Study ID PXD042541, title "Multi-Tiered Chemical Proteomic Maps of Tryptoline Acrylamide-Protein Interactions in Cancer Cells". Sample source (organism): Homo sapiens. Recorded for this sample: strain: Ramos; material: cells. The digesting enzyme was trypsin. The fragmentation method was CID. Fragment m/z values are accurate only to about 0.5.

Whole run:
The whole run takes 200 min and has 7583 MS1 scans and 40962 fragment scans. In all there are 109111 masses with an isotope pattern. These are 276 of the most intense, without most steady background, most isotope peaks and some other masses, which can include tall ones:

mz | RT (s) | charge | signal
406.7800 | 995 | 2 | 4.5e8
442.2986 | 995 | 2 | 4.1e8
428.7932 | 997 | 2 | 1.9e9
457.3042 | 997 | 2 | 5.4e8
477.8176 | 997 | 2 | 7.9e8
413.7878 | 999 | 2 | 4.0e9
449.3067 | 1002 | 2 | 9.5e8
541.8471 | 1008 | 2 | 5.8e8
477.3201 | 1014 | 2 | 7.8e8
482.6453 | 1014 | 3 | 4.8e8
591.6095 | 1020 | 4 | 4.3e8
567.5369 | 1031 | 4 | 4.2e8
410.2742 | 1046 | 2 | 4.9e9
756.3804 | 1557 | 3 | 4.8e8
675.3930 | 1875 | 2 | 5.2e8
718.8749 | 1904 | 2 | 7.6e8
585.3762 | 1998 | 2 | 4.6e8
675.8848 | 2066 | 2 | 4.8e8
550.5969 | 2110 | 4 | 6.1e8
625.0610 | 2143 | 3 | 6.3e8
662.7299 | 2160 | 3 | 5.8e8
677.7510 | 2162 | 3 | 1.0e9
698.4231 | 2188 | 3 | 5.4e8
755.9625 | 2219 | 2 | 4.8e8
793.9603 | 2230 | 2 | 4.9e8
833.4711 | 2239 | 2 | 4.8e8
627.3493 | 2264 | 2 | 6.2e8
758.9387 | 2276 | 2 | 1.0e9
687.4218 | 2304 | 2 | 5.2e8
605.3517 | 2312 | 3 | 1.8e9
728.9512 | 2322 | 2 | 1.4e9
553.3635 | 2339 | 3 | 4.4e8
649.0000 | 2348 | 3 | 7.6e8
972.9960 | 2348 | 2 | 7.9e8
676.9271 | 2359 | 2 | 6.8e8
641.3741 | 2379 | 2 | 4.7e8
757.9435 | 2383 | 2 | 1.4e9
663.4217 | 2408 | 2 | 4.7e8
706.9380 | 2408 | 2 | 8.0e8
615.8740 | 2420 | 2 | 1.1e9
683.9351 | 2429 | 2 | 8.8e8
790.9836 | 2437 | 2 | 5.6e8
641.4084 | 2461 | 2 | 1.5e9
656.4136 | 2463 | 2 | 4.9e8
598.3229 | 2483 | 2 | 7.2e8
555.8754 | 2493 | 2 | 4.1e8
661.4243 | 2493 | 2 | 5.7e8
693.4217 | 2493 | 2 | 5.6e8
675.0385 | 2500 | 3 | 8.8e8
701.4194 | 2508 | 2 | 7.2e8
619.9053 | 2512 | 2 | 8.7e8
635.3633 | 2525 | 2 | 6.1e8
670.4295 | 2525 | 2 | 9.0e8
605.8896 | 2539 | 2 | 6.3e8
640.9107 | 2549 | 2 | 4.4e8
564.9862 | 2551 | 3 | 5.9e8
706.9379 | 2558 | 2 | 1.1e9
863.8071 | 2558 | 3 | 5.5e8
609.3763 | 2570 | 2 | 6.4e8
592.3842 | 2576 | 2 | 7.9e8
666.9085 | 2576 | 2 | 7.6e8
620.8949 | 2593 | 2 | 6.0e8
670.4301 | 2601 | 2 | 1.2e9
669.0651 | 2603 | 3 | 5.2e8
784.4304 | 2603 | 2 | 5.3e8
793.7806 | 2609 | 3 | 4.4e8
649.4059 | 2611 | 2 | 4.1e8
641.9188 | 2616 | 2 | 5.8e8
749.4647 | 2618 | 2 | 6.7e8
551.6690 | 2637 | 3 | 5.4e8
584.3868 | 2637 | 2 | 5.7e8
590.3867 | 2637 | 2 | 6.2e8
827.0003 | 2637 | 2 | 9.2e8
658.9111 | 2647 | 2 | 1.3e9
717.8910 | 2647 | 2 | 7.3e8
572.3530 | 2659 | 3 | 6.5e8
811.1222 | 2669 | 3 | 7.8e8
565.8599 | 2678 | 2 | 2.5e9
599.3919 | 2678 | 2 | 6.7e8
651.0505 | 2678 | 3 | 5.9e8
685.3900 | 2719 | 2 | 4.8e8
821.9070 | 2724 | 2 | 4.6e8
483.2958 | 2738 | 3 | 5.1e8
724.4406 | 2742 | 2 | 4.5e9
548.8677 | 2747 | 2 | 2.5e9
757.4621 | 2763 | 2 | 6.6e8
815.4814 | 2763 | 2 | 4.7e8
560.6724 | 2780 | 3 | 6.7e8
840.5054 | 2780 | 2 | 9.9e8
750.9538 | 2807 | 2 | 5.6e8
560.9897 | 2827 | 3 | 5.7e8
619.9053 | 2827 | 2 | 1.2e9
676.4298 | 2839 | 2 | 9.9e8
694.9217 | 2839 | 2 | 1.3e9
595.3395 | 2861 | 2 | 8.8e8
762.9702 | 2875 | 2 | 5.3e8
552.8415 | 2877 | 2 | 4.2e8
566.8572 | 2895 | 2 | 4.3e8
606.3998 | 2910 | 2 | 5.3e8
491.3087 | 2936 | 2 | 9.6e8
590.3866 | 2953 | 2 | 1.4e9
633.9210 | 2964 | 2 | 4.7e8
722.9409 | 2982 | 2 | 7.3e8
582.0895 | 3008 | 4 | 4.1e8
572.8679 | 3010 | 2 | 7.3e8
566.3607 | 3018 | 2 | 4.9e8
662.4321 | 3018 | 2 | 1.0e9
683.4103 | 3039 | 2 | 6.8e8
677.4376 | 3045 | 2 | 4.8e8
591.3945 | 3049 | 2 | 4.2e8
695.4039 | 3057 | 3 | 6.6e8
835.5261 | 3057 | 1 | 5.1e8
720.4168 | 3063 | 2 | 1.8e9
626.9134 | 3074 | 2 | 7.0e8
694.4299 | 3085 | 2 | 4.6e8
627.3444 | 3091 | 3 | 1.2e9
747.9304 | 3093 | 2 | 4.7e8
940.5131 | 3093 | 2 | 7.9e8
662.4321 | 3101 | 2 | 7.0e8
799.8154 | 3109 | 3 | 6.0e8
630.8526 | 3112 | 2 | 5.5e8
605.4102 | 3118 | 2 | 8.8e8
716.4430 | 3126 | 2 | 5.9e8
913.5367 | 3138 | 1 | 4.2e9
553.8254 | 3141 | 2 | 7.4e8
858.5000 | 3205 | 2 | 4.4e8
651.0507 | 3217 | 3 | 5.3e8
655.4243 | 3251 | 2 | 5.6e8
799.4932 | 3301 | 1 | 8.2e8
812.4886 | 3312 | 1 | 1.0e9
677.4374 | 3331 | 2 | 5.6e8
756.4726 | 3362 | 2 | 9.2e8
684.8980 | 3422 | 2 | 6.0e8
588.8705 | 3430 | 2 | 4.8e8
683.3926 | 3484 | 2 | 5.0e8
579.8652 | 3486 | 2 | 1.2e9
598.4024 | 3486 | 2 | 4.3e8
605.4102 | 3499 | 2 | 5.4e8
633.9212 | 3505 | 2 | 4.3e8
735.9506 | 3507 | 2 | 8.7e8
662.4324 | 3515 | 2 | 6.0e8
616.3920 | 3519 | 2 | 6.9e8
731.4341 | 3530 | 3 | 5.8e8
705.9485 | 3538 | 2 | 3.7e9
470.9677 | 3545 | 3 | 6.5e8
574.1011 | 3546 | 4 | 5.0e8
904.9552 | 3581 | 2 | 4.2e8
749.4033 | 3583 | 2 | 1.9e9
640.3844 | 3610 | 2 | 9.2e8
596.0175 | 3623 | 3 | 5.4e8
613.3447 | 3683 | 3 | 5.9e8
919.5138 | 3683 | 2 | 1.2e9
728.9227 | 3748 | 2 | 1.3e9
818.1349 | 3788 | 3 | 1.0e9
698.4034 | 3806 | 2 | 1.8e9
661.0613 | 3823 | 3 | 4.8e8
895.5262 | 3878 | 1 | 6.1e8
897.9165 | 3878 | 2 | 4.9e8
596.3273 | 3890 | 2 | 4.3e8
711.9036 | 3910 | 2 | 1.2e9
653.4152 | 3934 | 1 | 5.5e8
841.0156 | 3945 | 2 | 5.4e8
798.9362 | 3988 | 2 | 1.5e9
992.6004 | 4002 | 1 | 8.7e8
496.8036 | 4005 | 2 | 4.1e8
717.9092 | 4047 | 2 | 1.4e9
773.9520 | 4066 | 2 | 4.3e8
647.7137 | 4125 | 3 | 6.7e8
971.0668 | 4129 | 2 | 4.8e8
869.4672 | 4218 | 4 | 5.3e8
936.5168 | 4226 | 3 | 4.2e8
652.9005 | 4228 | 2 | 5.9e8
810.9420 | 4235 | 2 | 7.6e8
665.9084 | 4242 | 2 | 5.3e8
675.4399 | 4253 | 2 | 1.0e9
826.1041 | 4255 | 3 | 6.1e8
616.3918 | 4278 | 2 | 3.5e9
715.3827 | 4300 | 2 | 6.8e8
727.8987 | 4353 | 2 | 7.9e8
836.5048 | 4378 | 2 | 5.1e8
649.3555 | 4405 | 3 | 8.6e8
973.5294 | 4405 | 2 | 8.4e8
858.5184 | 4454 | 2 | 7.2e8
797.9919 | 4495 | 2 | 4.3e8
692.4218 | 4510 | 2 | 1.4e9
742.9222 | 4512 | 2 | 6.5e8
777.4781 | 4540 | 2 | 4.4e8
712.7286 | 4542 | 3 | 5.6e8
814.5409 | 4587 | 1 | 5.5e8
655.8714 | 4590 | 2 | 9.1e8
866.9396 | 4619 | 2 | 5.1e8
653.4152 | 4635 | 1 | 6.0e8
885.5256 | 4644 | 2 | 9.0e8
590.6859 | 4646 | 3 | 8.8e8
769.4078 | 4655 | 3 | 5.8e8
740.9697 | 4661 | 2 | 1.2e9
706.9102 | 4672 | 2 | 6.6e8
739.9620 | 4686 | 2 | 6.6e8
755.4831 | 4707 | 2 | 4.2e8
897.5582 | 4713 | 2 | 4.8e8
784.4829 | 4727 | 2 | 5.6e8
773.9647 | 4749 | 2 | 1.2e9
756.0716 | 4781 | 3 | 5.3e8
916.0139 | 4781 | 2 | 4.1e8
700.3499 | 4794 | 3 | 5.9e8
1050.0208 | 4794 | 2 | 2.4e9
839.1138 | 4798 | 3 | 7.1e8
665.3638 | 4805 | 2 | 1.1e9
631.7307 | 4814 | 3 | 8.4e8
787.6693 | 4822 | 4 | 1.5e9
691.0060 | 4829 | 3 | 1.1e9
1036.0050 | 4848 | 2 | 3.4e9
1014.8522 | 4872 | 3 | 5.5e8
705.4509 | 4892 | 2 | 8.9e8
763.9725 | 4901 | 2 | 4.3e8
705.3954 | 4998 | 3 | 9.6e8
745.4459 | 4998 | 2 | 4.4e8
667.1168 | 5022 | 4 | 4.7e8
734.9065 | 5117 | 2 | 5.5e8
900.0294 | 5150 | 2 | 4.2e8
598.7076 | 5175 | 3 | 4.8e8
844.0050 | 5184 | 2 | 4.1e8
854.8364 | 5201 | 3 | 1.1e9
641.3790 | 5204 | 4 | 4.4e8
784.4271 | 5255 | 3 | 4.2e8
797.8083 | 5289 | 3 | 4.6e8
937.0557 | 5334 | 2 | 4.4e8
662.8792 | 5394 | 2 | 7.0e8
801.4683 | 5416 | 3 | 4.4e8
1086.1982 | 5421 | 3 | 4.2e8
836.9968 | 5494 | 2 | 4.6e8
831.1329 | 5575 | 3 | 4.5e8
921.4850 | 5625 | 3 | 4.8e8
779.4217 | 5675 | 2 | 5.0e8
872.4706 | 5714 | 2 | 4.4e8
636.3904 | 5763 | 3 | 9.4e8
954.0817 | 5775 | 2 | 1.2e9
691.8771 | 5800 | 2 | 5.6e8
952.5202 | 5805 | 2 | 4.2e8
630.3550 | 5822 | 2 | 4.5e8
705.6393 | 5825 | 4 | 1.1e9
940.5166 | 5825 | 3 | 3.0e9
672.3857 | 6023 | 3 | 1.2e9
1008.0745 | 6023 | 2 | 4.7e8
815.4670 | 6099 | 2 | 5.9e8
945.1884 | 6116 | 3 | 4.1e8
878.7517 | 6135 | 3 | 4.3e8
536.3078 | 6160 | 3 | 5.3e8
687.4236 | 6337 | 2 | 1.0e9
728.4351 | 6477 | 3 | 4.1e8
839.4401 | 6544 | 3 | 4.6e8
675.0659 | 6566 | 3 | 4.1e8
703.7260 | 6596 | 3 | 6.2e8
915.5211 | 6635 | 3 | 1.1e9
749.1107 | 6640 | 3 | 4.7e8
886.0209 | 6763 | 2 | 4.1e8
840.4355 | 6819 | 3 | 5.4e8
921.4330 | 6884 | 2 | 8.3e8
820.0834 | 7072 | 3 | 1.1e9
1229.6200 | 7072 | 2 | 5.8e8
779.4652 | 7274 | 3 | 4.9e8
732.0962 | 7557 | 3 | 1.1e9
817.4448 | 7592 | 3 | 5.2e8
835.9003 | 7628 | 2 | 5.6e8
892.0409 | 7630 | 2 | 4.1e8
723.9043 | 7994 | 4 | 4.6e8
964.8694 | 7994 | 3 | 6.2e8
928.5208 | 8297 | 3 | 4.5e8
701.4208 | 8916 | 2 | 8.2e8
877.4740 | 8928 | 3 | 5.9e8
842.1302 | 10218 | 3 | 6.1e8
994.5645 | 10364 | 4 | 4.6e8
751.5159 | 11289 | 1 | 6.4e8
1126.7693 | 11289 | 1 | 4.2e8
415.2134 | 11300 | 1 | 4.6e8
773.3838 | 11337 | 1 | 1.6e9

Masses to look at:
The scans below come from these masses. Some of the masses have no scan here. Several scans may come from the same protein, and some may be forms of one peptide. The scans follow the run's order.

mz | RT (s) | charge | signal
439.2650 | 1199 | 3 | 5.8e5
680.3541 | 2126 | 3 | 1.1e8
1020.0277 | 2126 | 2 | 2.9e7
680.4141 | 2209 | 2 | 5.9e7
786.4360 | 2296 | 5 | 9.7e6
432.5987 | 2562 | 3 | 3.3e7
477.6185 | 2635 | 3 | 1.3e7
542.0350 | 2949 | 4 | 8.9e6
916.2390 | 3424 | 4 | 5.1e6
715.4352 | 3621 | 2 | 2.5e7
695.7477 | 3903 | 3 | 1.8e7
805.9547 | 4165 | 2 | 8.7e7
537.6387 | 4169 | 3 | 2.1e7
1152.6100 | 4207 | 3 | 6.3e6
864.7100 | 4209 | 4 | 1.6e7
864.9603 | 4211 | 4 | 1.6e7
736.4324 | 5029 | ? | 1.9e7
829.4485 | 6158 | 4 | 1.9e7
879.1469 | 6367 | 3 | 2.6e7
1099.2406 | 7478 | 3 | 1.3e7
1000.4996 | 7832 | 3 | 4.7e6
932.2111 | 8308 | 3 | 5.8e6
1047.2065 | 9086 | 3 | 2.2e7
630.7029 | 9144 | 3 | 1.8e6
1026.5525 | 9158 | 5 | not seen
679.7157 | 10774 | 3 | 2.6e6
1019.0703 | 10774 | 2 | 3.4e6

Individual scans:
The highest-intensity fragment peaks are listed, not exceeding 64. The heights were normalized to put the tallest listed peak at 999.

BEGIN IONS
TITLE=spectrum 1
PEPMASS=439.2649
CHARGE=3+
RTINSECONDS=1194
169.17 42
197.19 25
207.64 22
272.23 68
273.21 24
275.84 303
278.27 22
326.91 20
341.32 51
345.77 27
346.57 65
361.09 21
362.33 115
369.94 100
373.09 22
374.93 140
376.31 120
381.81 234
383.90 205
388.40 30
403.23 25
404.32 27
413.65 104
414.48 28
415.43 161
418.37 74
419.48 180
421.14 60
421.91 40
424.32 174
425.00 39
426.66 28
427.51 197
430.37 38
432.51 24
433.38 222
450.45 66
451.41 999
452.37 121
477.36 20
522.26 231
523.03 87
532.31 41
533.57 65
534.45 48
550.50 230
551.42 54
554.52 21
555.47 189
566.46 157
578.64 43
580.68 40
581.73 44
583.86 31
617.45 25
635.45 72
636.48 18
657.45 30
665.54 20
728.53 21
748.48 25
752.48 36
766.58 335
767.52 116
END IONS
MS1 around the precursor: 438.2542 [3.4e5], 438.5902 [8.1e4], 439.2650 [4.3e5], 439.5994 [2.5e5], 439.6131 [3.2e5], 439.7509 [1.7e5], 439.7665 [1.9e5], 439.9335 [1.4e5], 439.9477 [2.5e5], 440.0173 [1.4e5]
Suggested sequence: (tmtpro)-GTSLSDK(tmtpro) [favoured] / (tmtpro)-ASSSEVK(tmtpro) [outside chance]
More than one sequence is compatible with the scan.
Ion assignments, taking the likeliest candidate:
451.41: y1
566.46: y2
766.58: y4
383.90: y4 2+
427.51: y5 2+
362.33: b1
550.50: b3
275.84: b3 2+
374.93: y4-H2O 2+
424.32: b6-H2O 2+
452.37: y1 isotope
551.42: b3 isotope
767.52: y4 isotope

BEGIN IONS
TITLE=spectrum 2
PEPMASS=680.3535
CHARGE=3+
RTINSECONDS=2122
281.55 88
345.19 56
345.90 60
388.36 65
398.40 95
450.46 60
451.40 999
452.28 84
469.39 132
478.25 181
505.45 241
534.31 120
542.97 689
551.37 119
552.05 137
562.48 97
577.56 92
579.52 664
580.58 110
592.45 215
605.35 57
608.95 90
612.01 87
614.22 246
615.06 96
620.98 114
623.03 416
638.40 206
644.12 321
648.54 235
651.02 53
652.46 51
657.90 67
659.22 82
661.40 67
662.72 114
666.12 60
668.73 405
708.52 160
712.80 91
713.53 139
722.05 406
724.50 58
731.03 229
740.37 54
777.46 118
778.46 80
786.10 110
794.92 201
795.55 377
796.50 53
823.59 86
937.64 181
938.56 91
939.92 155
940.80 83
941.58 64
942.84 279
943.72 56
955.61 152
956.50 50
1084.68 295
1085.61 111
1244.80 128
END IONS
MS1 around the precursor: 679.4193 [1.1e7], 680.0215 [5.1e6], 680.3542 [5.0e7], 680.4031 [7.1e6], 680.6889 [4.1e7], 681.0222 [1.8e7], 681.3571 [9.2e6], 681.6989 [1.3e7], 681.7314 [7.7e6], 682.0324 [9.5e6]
Suggested sequence: (tmtpro)-SLSSGSNFC(cam)SEQK(tmtpro) [secure]
Ion assignments:
451.40: y1
579.52: y2
708.52: y3
795.55: y4
398.40: y4 2+
955.61: y5
552.05: y6 2+
608.95: y7 2+
652.46: y8 2+
724.50: y10 2+
505.45: b2
592.45: b3
823.59: b6
937.64: b7
469.39: b7 2+
1084.68: b8
542.97: b8 2+
1244.80: b9
623.03: b9 2+
731.03: b11 2+
794.92: b12 2+
562.48: y2-NH3
661.40: b4-H2O
722.05: b11-H2O 2+
786.10: b12-H2O 2+
452.28: y1 isotope
580.58: y2 isotope
796.50: y4 isotope
956.50: y5 isotope
1085.61: b8 isotope

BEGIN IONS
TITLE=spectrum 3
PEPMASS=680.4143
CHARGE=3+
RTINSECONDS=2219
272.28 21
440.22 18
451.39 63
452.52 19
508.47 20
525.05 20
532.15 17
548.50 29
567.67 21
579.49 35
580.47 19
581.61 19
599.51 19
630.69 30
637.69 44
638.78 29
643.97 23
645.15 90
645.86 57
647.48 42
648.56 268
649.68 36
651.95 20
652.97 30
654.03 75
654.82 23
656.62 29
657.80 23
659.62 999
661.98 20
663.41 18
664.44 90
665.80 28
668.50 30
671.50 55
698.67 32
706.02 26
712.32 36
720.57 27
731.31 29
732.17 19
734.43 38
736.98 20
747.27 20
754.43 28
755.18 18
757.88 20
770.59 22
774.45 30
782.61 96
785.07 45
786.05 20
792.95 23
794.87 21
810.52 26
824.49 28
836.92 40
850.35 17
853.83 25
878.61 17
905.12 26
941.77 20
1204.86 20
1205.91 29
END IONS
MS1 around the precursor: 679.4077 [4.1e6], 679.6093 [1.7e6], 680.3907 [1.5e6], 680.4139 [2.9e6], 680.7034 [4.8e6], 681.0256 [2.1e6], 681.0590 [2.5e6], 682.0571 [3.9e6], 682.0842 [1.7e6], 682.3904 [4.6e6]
Suggested sequence: (tmtpro)-LAEEMLGLARSLK(tmtpro) [outside chance]
Ion assignments:
451.39: y1
452.52: y1 isotope

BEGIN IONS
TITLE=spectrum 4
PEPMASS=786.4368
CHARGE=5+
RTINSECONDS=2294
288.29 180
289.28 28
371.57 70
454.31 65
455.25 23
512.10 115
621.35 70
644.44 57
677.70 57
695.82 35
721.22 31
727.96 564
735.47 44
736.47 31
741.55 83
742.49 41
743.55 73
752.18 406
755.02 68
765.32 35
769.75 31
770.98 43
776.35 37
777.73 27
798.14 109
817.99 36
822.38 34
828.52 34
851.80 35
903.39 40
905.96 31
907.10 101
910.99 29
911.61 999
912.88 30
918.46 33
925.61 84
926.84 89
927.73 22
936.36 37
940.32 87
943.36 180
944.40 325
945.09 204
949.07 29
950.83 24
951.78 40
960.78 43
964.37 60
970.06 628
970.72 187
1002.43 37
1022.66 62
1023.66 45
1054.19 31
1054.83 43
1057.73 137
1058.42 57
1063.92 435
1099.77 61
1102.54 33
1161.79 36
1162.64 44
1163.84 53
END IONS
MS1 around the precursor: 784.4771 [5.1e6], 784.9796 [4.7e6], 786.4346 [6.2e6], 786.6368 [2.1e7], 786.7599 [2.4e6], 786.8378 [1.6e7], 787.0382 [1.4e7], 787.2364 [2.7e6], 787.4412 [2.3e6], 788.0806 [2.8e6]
Suggested sequence: (tmtpro)-QGRPTLQEGPGLQQK(tmtpro)PRPEAEPPSPPSGDLR [probable]
Ion assignments:
288.29: y2
644.44: y6
741.55: y7
828.52: y8
925.61: y9
1022.66: y10
512.10: y10 2+
743.55: b4
926.84: b20 3+
742.49: y7 isotope
1023.66: y10 isotope

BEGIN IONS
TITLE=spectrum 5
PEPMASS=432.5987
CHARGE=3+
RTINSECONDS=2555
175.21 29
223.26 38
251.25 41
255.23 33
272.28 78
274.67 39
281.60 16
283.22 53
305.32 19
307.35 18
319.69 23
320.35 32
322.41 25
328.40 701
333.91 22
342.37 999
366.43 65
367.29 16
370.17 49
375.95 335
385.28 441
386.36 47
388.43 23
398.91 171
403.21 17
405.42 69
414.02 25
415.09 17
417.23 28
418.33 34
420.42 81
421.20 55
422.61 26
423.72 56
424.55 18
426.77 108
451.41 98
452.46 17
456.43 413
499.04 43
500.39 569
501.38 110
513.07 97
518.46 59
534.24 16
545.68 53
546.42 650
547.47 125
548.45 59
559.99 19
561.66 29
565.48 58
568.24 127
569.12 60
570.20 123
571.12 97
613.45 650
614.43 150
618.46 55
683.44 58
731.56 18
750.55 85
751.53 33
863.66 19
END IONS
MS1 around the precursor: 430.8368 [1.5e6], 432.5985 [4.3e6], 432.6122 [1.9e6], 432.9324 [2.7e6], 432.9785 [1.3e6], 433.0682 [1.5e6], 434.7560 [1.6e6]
Suggested sequence: (tmtpro)-QIHIDIPR [secure]
Ion assignments:
175.21: y1
272.28: y2
385.28: y3
500.39: y4
613.45: y5
750.55: y6
375.95: y6 2+
863.66: y7
546.42: b2
683.44: b3
342.37: b3 2+
398.91: b4 2+
456.43: b5 2+
513.07: b6 2+
561.66: b7 2+
255.23: y2-NH3
405.42: a1
518.46: a2
426.77: precursor-H2O 3+
386.36: y3 isotope
501.38: y4 isotope
547.47: b2 isotope
614.43: y5 isotope
751.53: y6 isotope

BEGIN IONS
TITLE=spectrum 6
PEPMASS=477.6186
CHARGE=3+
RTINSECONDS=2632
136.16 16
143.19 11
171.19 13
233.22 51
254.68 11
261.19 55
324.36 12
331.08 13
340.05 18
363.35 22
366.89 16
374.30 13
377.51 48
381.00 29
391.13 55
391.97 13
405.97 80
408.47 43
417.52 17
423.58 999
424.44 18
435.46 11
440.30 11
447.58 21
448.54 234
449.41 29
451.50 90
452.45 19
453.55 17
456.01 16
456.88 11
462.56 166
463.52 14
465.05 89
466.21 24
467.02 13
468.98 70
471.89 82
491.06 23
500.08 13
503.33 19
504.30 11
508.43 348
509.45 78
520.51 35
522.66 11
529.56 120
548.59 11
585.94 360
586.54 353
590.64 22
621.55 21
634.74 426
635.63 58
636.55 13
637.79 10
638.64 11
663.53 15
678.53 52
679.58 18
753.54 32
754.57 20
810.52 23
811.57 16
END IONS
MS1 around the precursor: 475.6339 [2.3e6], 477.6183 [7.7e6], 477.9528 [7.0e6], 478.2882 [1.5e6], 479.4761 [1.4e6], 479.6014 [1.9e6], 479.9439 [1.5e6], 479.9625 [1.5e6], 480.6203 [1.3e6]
Suggested sequence: YPIELHGIGK(tmtpro) [secure]
Ion assignments:
451.50: y1
508.43: y2
621.55: y3
678.53: y4
408.47: y5 2+
465.05: y6 2+
529.56: y7 2+
585.94: y8 2+
634.74: y9 2+
423.58: y9 3+
261.19: b2
753.54: b6
377.51: b6 2+
810.52: b7
405.97: b7 2+
462.56: b8 2+
491.06: b9 2+
520.51: y7-H2O 2+
233.22: a2
471.89: precursor-H2O 3+
452.45: y1 isotope
509.45: y2 isotope
679.58: y4 isotope
754.57: b6 isotope

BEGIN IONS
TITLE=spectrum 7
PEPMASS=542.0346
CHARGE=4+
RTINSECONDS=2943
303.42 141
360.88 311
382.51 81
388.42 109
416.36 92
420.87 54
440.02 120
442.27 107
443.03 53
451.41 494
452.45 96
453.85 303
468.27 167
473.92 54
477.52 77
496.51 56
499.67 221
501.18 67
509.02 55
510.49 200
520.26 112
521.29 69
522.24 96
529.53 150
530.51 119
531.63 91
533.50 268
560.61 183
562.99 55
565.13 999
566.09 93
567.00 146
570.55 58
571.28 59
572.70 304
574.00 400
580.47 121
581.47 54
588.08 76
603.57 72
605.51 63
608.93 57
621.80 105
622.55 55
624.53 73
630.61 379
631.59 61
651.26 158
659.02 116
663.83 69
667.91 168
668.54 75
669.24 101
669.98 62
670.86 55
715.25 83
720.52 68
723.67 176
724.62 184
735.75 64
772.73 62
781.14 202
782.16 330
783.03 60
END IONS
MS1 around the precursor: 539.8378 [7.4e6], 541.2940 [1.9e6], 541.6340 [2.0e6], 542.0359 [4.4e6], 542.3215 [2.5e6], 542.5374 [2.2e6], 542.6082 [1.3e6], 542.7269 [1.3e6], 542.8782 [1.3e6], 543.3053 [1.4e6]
Suggested sequence: (tmtpro)-YHDWLWENHEK(tmtpro) [secure]
Ion assignments:
451.41: y1
580.47: y2
416.36: y4 2+
574.00: y6 2+
630.61: y7 2+
723.67: y8 2+
781.14: y9 2+
468.27: b1
605.51: b2
303.42: b2 2+
720.52: b3
360.88: b3 2+
453.85: b4 2+
510.49: b5 2+
603.57: b6 2+
667.91: b7 2+
572.70: b10 3+
659.02: b7-H2O 2+
452.45: y1 isotope
581.47: y2 isotope

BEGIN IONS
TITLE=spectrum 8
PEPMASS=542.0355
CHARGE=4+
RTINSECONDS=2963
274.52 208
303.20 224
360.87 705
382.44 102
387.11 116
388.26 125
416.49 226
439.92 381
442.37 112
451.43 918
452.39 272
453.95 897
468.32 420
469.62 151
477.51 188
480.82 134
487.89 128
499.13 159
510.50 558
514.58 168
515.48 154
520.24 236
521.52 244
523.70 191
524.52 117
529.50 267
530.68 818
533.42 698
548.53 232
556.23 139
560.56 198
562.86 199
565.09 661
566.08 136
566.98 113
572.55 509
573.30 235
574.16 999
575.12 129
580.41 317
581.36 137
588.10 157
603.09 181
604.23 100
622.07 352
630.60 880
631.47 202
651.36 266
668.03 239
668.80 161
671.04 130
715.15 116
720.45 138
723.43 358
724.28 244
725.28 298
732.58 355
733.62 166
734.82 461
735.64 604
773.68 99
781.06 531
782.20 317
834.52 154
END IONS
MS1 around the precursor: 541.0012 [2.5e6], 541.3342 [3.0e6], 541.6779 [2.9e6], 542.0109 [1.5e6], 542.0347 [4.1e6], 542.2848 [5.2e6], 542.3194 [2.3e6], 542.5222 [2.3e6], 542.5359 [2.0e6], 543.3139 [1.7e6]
The same precursor as scan 7 and at about the same time. Shared peaks include that scan's b7 2+, b10 3+, y1, y2, y6 2+, y7 2+, y8 2+ and y9 2+.
Suggested sequence: (tmtpro)-YHDWLWENHEK(tmtpro) [secure]
Ion assignments:
451.43: y1
580.41: y2
480.82: y5 2+
574.16: y6 2+
630.60: y7 2+
723.43: y8 2+
781.06: y9 2+
468.32: b1
720.45: b3
360.87: b3 2+
453.95: b4 2+
510.50: b5 2+
668.03: b7 2+
572.55: b10 3+
452.39: y1 isotope
581.36: y2 isotope

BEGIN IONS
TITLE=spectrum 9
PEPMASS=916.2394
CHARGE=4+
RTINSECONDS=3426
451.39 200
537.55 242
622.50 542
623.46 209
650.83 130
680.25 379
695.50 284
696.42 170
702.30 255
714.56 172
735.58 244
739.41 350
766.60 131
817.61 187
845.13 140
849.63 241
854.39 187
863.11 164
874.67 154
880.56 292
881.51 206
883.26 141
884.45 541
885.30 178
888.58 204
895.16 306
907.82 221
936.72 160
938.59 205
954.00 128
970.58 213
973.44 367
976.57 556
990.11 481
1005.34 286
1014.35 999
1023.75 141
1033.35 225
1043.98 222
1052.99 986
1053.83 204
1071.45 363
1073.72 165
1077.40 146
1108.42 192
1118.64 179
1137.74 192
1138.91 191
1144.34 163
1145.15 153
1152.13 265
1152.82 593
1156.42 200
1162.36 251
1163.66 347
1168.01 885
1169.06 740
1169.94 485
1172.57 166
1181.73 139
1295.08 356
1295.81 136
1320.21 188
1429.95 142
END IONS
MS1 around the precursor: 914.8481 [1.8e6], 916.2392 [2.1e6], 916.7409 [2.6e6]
Suggested sequence: (tmtpro)-QFDAGTVNYEQPTK(tmtpro)DGIDHSNIGNK(tmtpro) with an M+1 precursor [secure]
Ion assignments:
451.39: y1
622.50: y3
735.58: y4
849.63: y5
936.72: y6
1073.72: y7
537.55: y7 2+
680.25: y10 2+
954.00: y12 2+
1052.99: y14 2+
702.30: y14 3+
880.56: y18 3+
695.50: b3
766.60: b4
1023.75: b7
1137.74: b8
1429.95: b10
1152.13: b15 2+
1295.08: b18 2+
976.57: b21 3+
1014.35: b22 3+
623.46: y3 isotope

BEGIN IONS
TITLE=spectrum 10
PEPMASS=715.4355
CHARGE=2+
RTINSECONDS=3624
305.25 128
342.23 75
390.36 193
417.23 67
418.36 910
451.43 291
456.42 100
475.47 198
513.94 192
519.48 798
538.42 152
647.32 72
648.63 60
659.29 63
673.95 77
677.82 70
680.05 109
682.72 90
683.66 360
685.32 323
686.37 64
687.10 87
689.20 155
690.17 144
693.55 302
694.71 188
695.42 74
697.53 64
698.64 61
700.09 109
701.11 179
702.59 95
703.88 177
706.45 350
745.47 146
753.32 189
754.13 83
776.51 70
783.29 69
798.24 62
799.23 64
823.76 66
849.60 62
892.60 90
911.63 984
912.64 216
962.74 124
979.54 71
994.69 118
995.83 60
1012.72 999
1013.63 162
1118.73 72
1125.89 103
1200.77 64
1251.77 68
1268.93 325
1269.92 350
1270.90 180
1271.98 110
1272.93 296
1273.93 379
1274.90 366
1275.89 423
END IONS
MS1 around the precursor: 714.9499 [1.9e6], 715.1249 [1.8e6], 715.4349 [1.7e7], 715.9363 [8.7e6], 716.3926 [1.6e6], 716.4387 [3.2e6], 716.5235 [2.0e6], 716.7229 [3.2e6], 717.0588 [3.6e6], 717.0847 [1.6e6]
Suggested sequence: (tmtpro)-ITPEFSK(tmtpro) [probable]
Ion assignments:
451.43: y1
538.42: y2
685.32: y3
911.63: y5
456.42: y5 2+
1012.72: y6
418.36: b1
519.48: b2
745.47: b4
892.60: b5
979.54: b6
994.69: y6-H2O
390.36: a1
706.45: precursor-H2O 2+
686.37: y3 isotope
912.64: y5 isotope
995.83: y6-H2O isotope
1013.63: y6 isotope

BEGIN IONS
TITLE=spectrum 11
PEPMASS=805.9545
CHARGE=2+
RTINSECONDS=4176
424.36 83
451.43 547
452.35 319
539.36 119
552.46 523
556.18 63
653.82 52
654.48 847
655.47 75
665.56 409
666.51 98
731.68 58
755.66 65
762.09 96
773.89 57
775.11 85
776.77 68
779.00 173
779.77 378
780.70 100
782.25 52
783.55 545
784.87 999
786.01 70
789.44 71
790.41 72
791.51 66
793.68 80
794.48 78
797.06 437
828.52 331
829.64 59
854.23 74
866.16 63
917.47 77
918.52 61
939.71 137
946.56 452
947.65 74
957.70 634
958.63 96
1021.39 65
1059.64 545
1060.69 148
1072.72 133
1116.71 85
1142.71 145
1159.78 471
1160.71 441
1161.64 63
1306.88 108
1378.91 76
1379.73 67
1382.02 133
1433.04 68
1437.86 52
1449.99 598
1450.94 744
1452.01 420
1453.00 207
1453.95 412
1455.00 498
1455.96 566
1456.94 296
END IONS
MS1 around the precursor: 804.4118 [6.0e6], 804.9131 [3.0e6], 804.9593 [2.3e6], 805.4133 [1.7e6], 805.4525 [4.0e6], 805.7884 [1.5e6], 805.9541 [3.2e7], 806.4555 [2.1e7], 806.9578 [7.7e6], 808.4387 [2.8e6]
Suggested sequence: (tmtpro)-FSDEYLTK(tmtpro) [secure]
Ion assignments:
451.43: y1
552.46: y2
665.56: y3
828.52: y4
957.70: y5
1072.72: y6
1159.78: y7
539.36: b2
654.48: b3
783.55: b4
946.56: b5
1059.64: b6
939.71: y5-H2O
424.36: a1
1142.71: b7-H2O or y7-NH3
797.06: precursor-H2O 2+
655.47: b3 isotope
666.51: y3 isotope
829.64: y4 isotope
947.65: b5 isotope
958.63: y5 isotope
1060.69: b6 isotope

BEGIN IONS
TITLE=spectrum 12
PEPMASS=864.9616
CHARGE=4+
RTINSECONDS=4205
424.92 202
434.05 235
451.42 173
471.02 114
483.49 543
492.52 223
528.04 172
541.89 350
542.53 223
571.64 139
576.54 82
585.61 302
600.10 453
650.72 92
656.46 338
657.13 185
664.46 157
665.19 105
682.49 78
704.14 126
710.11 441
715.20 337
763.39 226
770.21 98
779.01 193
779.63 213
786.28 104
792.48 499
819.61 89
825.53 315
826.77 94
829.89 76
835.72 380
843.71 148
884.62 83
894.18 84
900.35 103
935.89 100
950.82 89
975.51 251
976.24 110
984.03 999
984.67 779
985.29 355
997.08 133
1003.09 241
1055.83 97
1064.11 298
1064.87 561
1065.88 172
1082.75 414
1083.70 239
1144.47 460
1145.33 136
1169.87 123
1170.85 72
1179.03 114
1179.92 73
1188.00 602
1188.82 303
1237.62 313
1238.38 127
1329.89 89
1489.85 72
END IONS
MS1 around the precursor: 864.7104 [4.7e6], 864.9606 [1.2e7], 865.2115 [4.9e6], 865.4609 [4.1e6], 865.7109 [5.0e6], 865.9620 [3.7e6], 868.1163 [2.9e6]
Suggested sequence: (tmtpro)-EFTTTVVSC(cam)C(cam)PAELQTEGSNGK(tmtpro)K(tmtpro) with an M+1 precursor [probable] / (tmtpro)-EFTTTVVSC(cam)C(cam)PAELQTEGSN(deam)GK(tmtpro)K(tmtpro) [outside chance]
A deamidated peptide is hard to tell from a heavier isotope of the unmodified one.
Ion assignments, taking the likeliest candidate:
451.42: y1
471.02: y3 2+
528.04: y4 2+
571.64: y5 2+
600.10: y6 2+
715.20: y8 2+
779.01: y9 2+
835.72: y10 2+
900.35: y11 2+
935.89: y12 2+
984.03: y13 2+
1064.11: y14 2+
710.11: y14 3+
1144.47: y15 2+
763.39: y15 3+
1188.00: y16 2+
792.48: y16 3+
1237.62: y17 2+
825.53: y17 3+
682.49: b3
884.62: b5
1082.75: b7
1169.87: b8
585.61: b8 2+
1329.89: b9
1489.85: b10
829.89: b12 2+
894.18: b13 2+
950.82: b14 2+
664.46: b3-H2O or y7 2+
1083.70: b7 isotope
1170.85: b8 isotope

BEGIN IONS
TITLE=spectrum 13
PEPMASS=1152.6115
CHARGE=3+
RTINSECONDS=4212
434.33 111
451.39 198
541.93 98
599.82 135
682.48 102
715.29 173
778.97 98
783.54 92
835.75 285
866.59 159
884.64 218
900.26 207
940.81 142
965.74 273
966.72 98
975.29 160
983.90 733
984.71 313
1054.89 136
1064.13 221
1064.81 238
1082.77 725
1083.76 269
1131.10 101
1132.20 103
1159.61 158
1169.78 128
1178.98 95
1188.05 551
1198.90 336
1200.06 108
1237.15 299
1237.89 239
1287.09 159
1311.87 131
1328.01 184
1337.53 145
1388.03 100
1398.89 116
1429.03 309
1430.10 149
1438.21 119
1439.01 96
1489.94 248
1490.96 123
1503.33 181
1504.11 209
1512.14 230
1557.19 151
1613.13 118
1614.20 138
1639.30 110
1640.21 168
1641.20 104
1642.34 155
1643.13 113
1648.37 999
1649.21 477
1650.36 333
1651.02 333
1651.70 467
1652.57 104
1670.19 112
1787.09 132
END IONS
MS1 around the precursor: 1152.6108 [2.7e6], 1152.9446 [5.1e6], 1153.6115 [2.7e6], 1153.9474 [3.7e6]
Suggested sequence: (tmtpro)-EFTTTVVSC(cam)C(cam)PAELQTEGSNGK(tmtpro)K(tmtpro) [secure]
Ion assignments:
451.39: y1
940.81: y3
1054.89: y4
1198.90: y6
1328.01: y7
1429.03: y8
715.29: y8 2+
1557.19: y9
1670.19: y10
835.75: y10 2+
900.26: y11 2+
1064.13: y14 2+
1188.05: y16 2+
1237.15: y17 2+
1337.53: y19 2+
1388.03: y20 2+
1512.14: y22 2+
434.33: b1
682.48: b3
783.54: b4
884.64: b5
1082.77: b7
1169.78: b8
1489.94: b10
1787.09: b13
975.29: y13-H2O 2+
866.59: b5-H2O
965.74: b6-H2O
1311.87: b9-H2O
983.90: y13 2+ or b6
1287.09: y18 2+ or b21 2+
966.72: b6-H2O isotope
1083.76: b7 isotope
1200.06: y6 isotope
1430.10: y8 isotope
1490.96: b10 isotope

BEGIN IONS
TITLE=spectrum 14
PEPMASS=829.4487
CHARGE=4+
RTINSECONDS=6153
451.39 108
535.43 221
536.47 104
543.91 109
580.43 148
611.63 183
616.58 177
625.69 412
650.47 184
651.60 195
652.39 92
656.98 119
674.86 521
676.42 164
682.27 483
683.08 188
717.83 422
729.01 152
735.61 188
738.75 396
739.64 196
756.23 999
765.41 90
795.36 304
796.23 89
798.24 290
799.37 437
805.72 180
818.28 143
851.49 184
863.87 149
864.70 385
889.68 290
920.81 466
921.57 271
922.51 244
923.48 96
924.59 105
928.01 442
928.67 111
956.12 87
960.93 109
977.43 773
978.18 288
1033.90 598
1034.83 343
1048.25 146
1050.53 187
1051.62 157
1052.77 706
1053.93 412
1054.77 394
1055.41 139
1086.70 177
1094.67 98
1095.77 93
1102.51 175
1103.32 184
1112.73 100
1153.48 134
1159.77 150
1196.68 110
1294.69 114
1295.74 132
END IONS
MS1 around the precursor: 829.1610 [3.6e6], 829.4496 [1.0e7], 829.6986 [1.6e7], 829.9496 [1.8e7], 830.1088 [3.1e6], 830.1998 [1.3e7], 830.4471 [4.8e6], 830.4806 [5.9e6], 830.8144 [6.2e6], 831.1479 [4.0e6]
Suggested sequence: (tmtpro)-GLSNFTSTHLLLK(tmtpro)EDEGVDDVNFR [secure]
Ion assignments:
535.43: y4
650.47: y5
765.41: y6
1050.53: y9
1294.69: y11
920.81: y13 2+
977.43: y14 2+
1033.90: y15 2+
1102.51: y16 2+
676.42: b4
924.59: b6
1112.73: b8
625.69: b9 2+
682.27: b10 2+
738.75: b11 2+
795.36: b12 2+
674.86: b13 3+
717.83: b14 3+
756.23: b15 3+
1094.67: b8-H2O
536.47: y4 isotope
1051.62: y9 isotope

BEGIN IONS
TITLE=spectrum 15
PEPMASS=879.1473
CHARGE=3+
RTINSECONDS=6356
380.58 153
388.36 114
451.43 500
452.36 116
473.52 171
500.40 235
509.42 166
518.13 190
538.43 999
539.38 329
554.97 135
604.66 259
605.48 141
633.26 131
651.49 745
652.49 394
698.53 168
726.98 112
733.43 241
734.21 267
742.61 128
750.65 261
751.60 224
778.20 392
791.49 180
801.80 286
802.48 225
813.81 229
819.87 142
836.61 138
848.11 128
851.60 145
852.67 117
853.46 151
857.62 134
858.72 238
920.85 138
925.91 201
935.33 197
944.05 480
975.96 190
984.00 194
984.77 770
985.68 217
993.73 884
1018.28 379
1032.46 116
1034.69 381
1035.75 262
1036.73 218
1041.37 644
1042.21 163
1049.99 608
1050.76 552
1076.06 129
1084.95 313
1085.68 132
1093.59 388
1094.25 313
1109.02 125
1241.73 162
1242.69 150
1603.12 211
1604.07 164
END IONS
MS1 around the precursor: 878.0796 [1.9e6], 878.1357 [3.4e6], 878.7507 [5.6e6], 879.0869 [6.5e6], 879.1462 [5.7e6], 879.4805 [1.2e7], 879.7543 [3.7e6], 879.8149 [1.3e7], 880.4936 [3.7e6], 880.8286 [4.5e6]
Suggested sequence: NGETSLK(tmtpro)PEDFDFTVLSK(tmtpro) [favoured]
Ion assignments:
451.43: y1
538.43: y2
651.49: y3
750.65: y4
851.60: y5
801.80: y11 2+
1034.69: b7
518.13: b7 2+
819.87: b12 2+
1049.99: b16 2+
452.36: y1 isotope
539.38: y2 isotope
652.49: y3 isotope
1035.75: b7 isotope

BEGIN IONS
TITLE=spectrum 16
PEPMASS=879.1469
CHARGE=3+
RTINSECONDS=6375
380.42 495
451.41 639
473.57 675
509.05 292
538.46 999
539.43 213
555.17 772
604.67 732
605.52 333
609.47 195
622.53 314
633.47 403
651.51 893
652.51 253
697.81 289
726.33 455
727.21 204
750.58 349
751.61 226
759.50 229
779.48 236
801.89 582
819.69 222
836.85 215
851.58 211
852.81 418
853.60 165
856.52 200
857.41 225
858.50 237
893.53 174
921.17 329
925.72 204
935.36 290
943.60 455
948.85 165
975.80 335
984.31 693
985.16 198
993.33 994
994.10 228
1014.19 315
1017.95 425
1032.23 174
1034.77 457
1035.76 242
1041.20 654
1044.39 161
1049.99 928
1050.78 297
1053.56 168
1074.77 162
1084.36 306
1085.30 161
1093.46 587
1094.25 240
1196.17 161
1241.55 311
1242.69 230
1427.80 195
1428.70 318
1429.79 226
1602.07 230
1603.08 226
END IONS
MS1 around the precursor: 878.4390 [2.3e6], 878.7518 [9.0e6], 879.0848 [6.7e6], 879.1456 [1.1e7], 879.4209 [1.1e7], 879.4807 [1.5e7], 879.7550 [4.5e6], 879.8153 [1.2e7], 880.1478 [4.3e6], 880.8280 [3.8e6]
Suggested sequence: NGETSLK(tmtpro)PEDFDFTVLSK(tmtpro) [probable]
Ion assignments:
451.41: y1
538.46: y2
651.51: y3
750.58: y4
851.58: y5
801.89: y11 2+
1017.95: y12 2+
779.48: y15 3+
1034.77: b7
819.69: b12 2+
943.60: b14 2+
993.33: b15 2+
1049.99: b16 2+
1093.46: b17 2+
539.43: y2 isotope
652.51: y3 isotope
1035.76: b7 isotope

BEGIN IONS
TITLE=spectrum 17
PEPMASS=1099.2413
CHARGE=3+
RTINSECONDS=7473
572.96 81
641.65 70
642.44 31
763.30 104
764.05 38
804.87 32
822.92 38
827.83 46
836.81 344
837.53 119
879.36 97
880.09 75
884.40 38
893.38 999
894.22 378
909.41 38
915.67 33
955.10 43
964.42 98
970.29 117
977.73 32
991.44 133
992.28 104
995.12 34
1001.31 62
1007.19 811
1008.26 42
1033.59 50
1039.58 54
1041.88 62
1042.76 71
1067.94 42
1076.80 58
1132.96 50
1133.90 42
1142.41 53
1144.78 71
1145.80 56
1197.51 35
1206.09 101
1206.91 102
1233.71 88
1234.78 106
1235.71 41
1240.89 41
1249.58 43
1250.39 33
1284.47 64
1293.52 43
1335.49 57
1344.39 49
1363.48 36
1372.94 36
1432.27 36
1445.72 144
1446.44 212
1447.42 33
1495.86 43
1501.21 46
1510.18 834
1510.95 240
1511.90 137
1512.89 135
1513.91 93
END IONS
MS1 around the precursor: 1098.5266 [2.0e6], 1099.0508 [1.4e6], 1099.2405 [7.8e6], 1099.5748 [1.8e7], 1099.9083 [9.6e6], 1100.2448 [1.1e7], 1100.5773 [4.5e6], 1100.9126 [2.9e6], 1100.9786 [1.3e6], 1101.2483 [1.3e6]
Suggested sequence: (tmtpro)-RVVQELDHGGEFIPVTSLQSSTGFQPY [probable]
Ion assignments:
1144.78: b7
572.96: b7 2+
763.30: b11 2+
836.81: b12 2+
893.38: b13 2+
991.44: b15 2+
1206.09: b19 2+
1445.72: b24 2+
1145.80: b7 isotope

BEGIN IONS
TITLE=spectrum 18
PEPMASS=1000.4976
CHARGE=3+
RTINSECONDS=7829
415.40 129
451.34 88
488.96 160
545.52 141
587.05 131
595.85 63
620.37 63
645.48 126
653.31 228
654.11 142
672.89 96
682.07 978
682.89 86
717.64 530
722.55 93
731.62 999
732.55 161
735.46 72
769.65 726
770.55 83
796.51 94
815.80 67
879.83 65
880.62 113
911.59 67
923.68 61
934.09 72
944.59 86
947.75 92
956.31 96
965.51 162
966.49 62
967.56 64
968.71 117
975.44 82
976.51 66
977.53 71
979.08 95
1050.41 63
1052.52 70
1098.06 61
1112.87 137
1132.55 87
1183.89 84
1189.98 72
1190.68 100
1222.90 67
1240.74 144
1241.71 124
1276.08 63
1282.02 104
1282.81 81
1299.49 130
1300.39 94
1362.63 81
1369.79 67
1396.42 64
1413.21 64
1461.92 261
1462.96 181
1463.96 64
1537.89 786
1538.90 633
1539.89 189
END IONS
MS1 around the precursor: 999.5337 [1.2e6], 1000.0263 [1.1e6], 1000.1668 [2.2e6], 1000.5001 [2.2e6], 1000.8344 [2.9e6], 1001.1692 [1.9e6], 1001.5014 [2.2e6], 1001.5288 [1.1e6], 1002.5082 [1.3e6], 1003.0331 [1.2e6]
Suggested sequence: (tmtpro)-C(cam)LHNFLTDGVPAEGAFTEDFQGLR with an M+1 precursor [probable]
Ion assignments:
620.37: y5
735.46: y6
965.51: y8
1240.74: y11
1369.79: y12
1537.89: y14
769.65: y14 2+
415.40: b4 2+
488.96: b5 2+
545.52: b6 2+
682.07: b9 2+
1461.92: b10
731.62: b10 2+
815.80: b12 2+
1132.55: b18 2+
966.49: y8 isotope
1241.71: y11 isotope
1462.96: b10 isotope
1538.90: y14 isotope

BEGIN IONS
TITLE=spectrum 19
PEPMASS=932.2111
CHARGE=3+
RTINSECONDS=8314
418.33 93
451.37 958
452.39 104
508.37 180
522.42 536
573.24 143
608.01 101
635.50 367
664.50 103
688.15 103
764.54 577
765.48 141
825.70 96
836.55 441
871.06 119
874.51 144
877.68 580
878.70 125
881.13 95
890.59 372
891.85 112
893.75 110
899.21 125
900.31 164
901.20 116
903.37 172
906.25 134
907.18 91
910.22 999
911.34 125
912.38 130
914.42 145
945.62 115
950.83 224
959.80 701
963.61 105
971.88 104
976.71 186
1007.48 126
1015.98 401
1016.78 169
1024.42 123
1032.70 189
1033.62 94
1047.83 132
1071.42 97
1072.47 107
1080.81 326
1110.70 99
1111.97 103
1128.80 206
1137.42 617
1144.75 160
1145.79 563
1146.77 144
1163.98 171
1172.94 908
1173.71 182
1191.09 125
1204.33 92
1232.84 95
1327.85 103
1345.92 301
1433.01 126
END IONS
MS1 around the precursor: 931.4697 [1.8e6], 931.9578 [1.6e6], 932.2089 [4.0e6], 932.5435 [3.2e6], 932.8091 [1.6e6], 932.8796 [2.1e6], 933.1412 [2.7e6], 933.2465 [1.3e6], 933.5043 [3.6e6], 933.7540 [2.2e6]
Suggested sequence: (tmtpro)-LSTTEPVISISSNNAVIELAK(tmtpro) [secure]
Ion assignments:
451.37: y1
522.42: y2
635.50: y3
764.54: y4
877.68: y5
976.71: y6
1047.83: y7
825.70: y13 2+
418.33: b1
836.55: b5
1032.70: b7
1232.84: b9
1345.92: b10
874.51: b14 2+
910.22: b15 2+
959.80: b16 2+
1015.98: b17 2+
1080.81: b18 2+
1137.42: b19 2+
1172.94: b20 2+
1144.75: y8-NH3
1327.85: b10-H2O
664.50: b10-H2O 2+
950.83: b16-H2O 2+
1145.79: b8 or y19 2+
452.39: y1 isotope
765.48: y4 isotope
878.70: y5 isotope
1033.62: b7 isotope

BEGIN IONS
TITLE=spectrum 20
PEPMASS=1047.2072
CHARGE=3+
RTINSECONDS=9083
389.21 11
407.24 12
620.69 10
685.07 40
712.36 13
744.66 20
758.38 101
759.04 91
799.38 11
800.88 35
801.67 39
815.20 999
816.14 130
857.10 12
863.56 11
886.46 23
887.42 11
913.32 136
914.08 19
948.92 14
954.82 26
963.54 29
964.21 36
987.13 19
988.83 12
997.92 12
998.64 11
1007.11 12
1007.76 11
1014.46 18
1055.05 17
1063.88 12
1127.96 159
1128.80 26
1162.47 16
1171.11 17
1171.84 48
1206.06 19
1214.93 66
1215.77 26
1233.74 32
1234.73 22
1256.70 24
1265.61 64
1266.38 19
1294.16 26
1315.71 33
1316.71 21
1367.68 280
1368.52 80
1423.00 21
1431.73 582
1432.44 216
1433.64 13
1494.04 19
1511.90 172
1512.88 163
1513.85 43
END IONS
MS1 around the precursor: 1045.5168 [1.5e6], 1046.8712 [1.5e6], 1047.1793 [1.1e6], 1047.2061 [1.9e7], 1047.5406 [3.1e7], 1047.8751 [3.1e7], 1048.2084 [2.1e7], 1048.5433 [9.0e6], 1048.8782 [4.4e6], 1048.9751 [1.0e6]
Against scan 17, the neutral mass is about 156.10 Da lighter. Shifted by that mass, divided by the ion's charge: that scan's b11 2+ to 685.07 (b10 2+ here), b12 2+ to 758.38 (b11 2+ here), b13 2+ to 815.20 (b12 2+ here), b15 2+ to 913.32 (b14 2+ here), b19 2+ to 1127.96 (b18 2+ here).
Suggested sequence: (tmtpro)-VVQELDHGGEFIPVTSLQSSTGFQPY [secure]
Ion assignments:
886.46: y8
1315.71: y12
1511.90: y14
685.07: b10 2+
758.38: b11 2+
815.20: b12 2+
913.32: b14 2+
963.54: b15 2+
1127.96: b18 2+
1265.61: b21 2+
1294.16: b22 2+
1367.68: b23 2+
1431.73: b24 2+
954.82: b15-H2O 2+
887.42: y8 isotope
1316.71: y12 isotope
1512.88: y14 isotope

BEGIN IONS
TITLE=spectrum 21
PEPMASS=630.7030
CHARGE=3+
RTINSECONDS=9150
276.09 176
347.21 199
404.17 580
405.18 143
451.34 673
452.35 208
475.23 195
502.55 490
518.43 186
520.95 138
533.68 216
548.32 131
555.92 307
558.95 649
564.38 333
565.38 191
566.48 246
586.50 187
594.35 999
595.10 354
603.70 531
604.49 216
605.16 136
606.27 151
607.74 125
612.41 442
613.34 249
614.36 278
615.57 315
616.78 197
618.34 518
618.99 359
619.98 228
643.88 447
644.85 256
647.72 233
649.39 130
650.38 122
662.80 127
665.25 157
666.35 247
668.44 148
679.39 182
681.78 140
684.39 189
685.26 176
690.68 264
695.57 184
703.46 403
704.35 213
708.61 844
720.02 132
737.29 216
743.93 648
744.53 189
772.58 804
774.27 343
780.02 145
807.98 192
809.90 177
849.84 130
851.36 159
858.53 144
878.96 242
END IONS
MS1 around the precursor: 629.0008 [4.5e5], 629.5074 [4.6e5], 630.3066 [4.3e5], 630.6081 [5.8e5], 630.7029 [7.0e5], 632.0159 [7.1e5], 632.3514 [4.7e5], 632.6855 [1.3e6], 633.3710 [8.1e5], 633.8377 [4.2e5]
Suggested sequence: (tmtpro)-LTLEELLAVEAGATR [secure]
Ion assignments:
276.09: y2
347.21: y3
404.17: y4
475.23: y5
703.46: y7
774.27: y8
558.95: b7 2+
594.35: b8 2+
643.88: b9 2+
708.61: b10 2+
743.93: b11 2+
772.58: b12 2+
807.98: b13 2+
858.53: b14 2+
614.36: b3-H2O
405.18: y4 isotope
704.35: y7 isotope

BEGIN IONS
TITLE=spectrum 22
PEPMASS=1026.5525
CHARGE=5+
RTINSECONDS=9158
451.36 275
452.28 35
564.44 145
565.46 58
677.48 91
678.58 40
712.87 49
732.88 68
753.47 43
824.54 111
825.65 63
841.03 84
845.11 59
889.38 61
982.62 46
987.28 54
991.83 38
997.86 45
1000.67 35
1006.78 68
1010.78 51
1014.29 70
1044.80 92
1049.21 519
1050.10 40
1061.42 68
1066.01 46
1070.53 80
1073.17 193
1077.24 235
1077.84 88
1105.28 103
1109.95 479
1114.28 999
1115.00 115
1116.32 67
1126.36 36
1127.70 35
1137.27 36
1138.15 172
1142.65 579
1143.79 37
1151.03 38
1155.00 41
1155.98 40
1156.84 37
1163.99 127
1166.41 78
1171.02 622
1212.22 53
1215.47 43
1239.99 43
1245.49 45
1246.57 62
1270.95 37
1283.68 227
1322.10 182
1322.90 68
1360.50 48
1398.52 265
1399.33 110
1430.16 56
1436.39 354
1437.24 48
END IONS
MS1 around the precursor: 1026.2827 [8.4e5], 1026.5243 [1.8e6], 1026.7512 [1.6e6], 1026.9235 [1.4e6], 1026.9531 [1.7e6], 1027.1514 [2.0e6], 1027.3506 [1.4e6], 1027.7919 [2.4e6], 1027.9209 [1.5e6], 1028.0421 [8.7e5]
Suggested sequence: none found

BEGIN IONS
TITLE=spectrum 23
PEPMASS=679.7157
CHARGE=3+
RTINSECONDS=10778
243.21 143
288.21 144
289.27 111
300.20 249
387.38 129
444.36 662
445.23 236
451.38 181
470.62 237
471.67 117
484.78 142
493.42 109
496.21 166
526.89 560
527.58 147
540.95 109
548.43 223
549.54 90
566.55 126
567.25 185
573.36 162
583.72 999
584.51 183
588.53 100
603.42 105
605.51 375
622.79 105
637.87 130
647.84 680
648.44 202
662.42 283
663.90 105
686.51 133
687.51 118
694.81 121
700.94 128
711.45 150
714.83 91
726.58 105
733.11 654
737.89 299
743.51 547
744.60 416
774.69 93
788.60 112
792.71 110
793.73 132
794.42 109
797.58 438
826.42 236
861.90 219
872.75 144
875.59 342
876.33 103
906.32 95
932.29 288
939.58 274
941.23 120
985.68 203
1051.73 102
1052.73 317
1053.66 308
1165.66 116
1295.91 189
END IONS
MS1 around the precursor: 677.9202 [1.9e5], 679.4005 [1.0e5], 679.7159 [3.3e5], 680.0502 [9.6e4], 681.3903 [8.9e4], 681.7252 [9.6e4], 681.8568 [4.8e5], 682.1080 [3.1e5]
Suggested sequence: (tmtpro)-ELC(triox)QLLLEGLEGVLR [probable]
Ion assignments:
288.21: y2
387.38: y3
444.36: y4
573.36: y5
686.51: y6
743.51: y7
985.68: y9
493.42: y9 2+
826.42: b4
939.58: b5
1052.73: b6
526.89: b6 2+
1165.66: b7
583.72: b7 2+
647.84: b8 2+
733.11: b10 2+
797.58: b11 2+
875.59: b13 2+
932.29: b14 2+
788.60: b11-H2O 2+
445.23: y4 isotope

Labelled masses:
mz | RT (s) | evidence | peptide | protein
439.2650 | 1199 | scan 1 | (tmtpro)-GTSLSDK(tmtpro) (uncertain) | -
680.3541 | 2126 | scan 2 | (tmtpro)-SLSSGSNFC(cam)SEQK(tmtpro) | MBD4
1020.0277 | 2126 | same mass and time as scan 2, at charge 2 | (tmtpro)-SLSSGSNFC(cam)SEQK(tmtpro) | MBD4
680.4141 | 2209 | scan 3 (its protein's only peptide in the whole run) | (tmtpro)-LAEEMLGLARSLK(tmtpro) (only a guess) | USE1, if the peptide is right (rests on one peptide)
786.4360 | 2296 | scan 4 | (tmtpro)-QGRPTLQEGPGLQQK(tmtpro)PRPEAEPPSPPSGDLR | TBC1D22A
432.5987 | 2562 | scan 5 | (tmtpro)-QIHIDIPR | TBC1D22A (or a close relative)
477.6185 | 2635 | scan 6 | YPIELHGIGK(tmtpro) | MBD4
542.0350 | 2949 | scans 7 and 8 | (tmtpro)-YHDWLWENHEK(tmtpro) | MBD4
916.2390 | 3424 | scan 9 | (tmtpro)-QFDAGTVNYEQPTK(tmtpro)DGIDHSNIGNK(tmtpro) with an M+1 precursor | RBM5
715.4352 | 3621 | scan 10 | (tmtpro)-ITPEFSK(tmtpro) | RNF220
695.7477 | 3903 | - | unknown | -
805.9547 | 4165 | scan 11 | (tmtpro)-FSDEYLTK(tmtpro) | MBD4
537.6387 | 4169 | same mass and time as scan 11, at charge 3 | (tmtpro)-FSDEYLTK(tmtpro) | MBD4
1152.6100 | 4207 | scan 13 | (tmtpro)-EFTTTVVSC(cam)C(cam)PAELQTEGSNGK(tmtpro)K(tmtpro) | AARSD1
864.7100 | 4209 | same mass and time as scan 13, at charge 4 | (tmtpro)-EFTTTVVSC(cam)C(cam)PAELQTEGSNGK(tmtpro)K(tmtpro) | AARSD1
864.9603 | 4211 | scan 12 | (tmtpro)-EFTTTVVSC(cam)C(cam)PAELQTEGSNGK(tmtpro)K(tmtpro) with an M+1 precursor | AARSD1
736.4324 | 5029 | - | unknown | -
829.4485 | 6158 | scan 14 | (tmtpro)-GLSNFTSTHLLLK(tmtpro)EDEGVDDVNFR | MBD4
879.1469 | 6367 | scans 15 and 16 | NGETSLK(tmtpro)PEDFDFTVLSK(tmtpro) | MBD4
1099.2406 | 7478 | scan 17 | (tmtpro)-RVVQELDHGGEFIPVTSLQSSTGFQPY | GSDMD
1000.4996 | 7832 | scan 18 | (tmtpro)-C(cam)LHNFLTDGVPAEGAFTEDFQGLR with an M+1 precursor | GSDMD
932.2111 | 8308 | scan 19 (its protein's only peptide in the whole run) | (tmtpro)-LSTTEPVISISSNNAVIELAK(tmtpro) | DNAAF2 (rests on one peptide)
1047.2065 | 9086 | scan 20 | (tmtpro)-VVQELDHGGEFIPVTSLQSSTGFQPY | GSDMD
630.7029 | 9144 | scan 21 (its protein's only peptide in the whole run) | (tmtpro)-LTLEELLAVEAGATR | NUDT16 (rests on one peptide)
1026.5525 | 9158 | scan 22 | unknown | -
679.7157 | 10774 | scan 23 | (tmtpro)-ELC(triox)QLLLEGLEGVLR | GSDMD
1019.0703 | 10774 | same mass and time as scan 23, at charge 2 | (tmtpro)-ELC(triox)QLLLEGLEGVLR | GSDMD

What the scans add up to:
- Scans 2, 6, 7, 8, 11, 14 and 16: 6 peptides of Methyl-CpG-binding domain protein 4 (MBD4, O95243). These scans cover residues 131-148, 203-226, 316-328, 519-526, 530-539 and 566-576 of its 580 residues. Scan 15 may belong here too.
- Scans 4 and 5: 2 peptides of TBC1 domain family member 22A (TBC1D22A, Q8WUA7). These scans cover residues 109-139 and 279-286 of its 517 residues. 1 of the peptides could also come from a close relative.
- Scans 17, 18, 20 and 23: 4 peptides of Gasdermin-D (GSDMD, P57764). These scans cover residues 11-37, 268-291 and 307-321 of its 484 residues.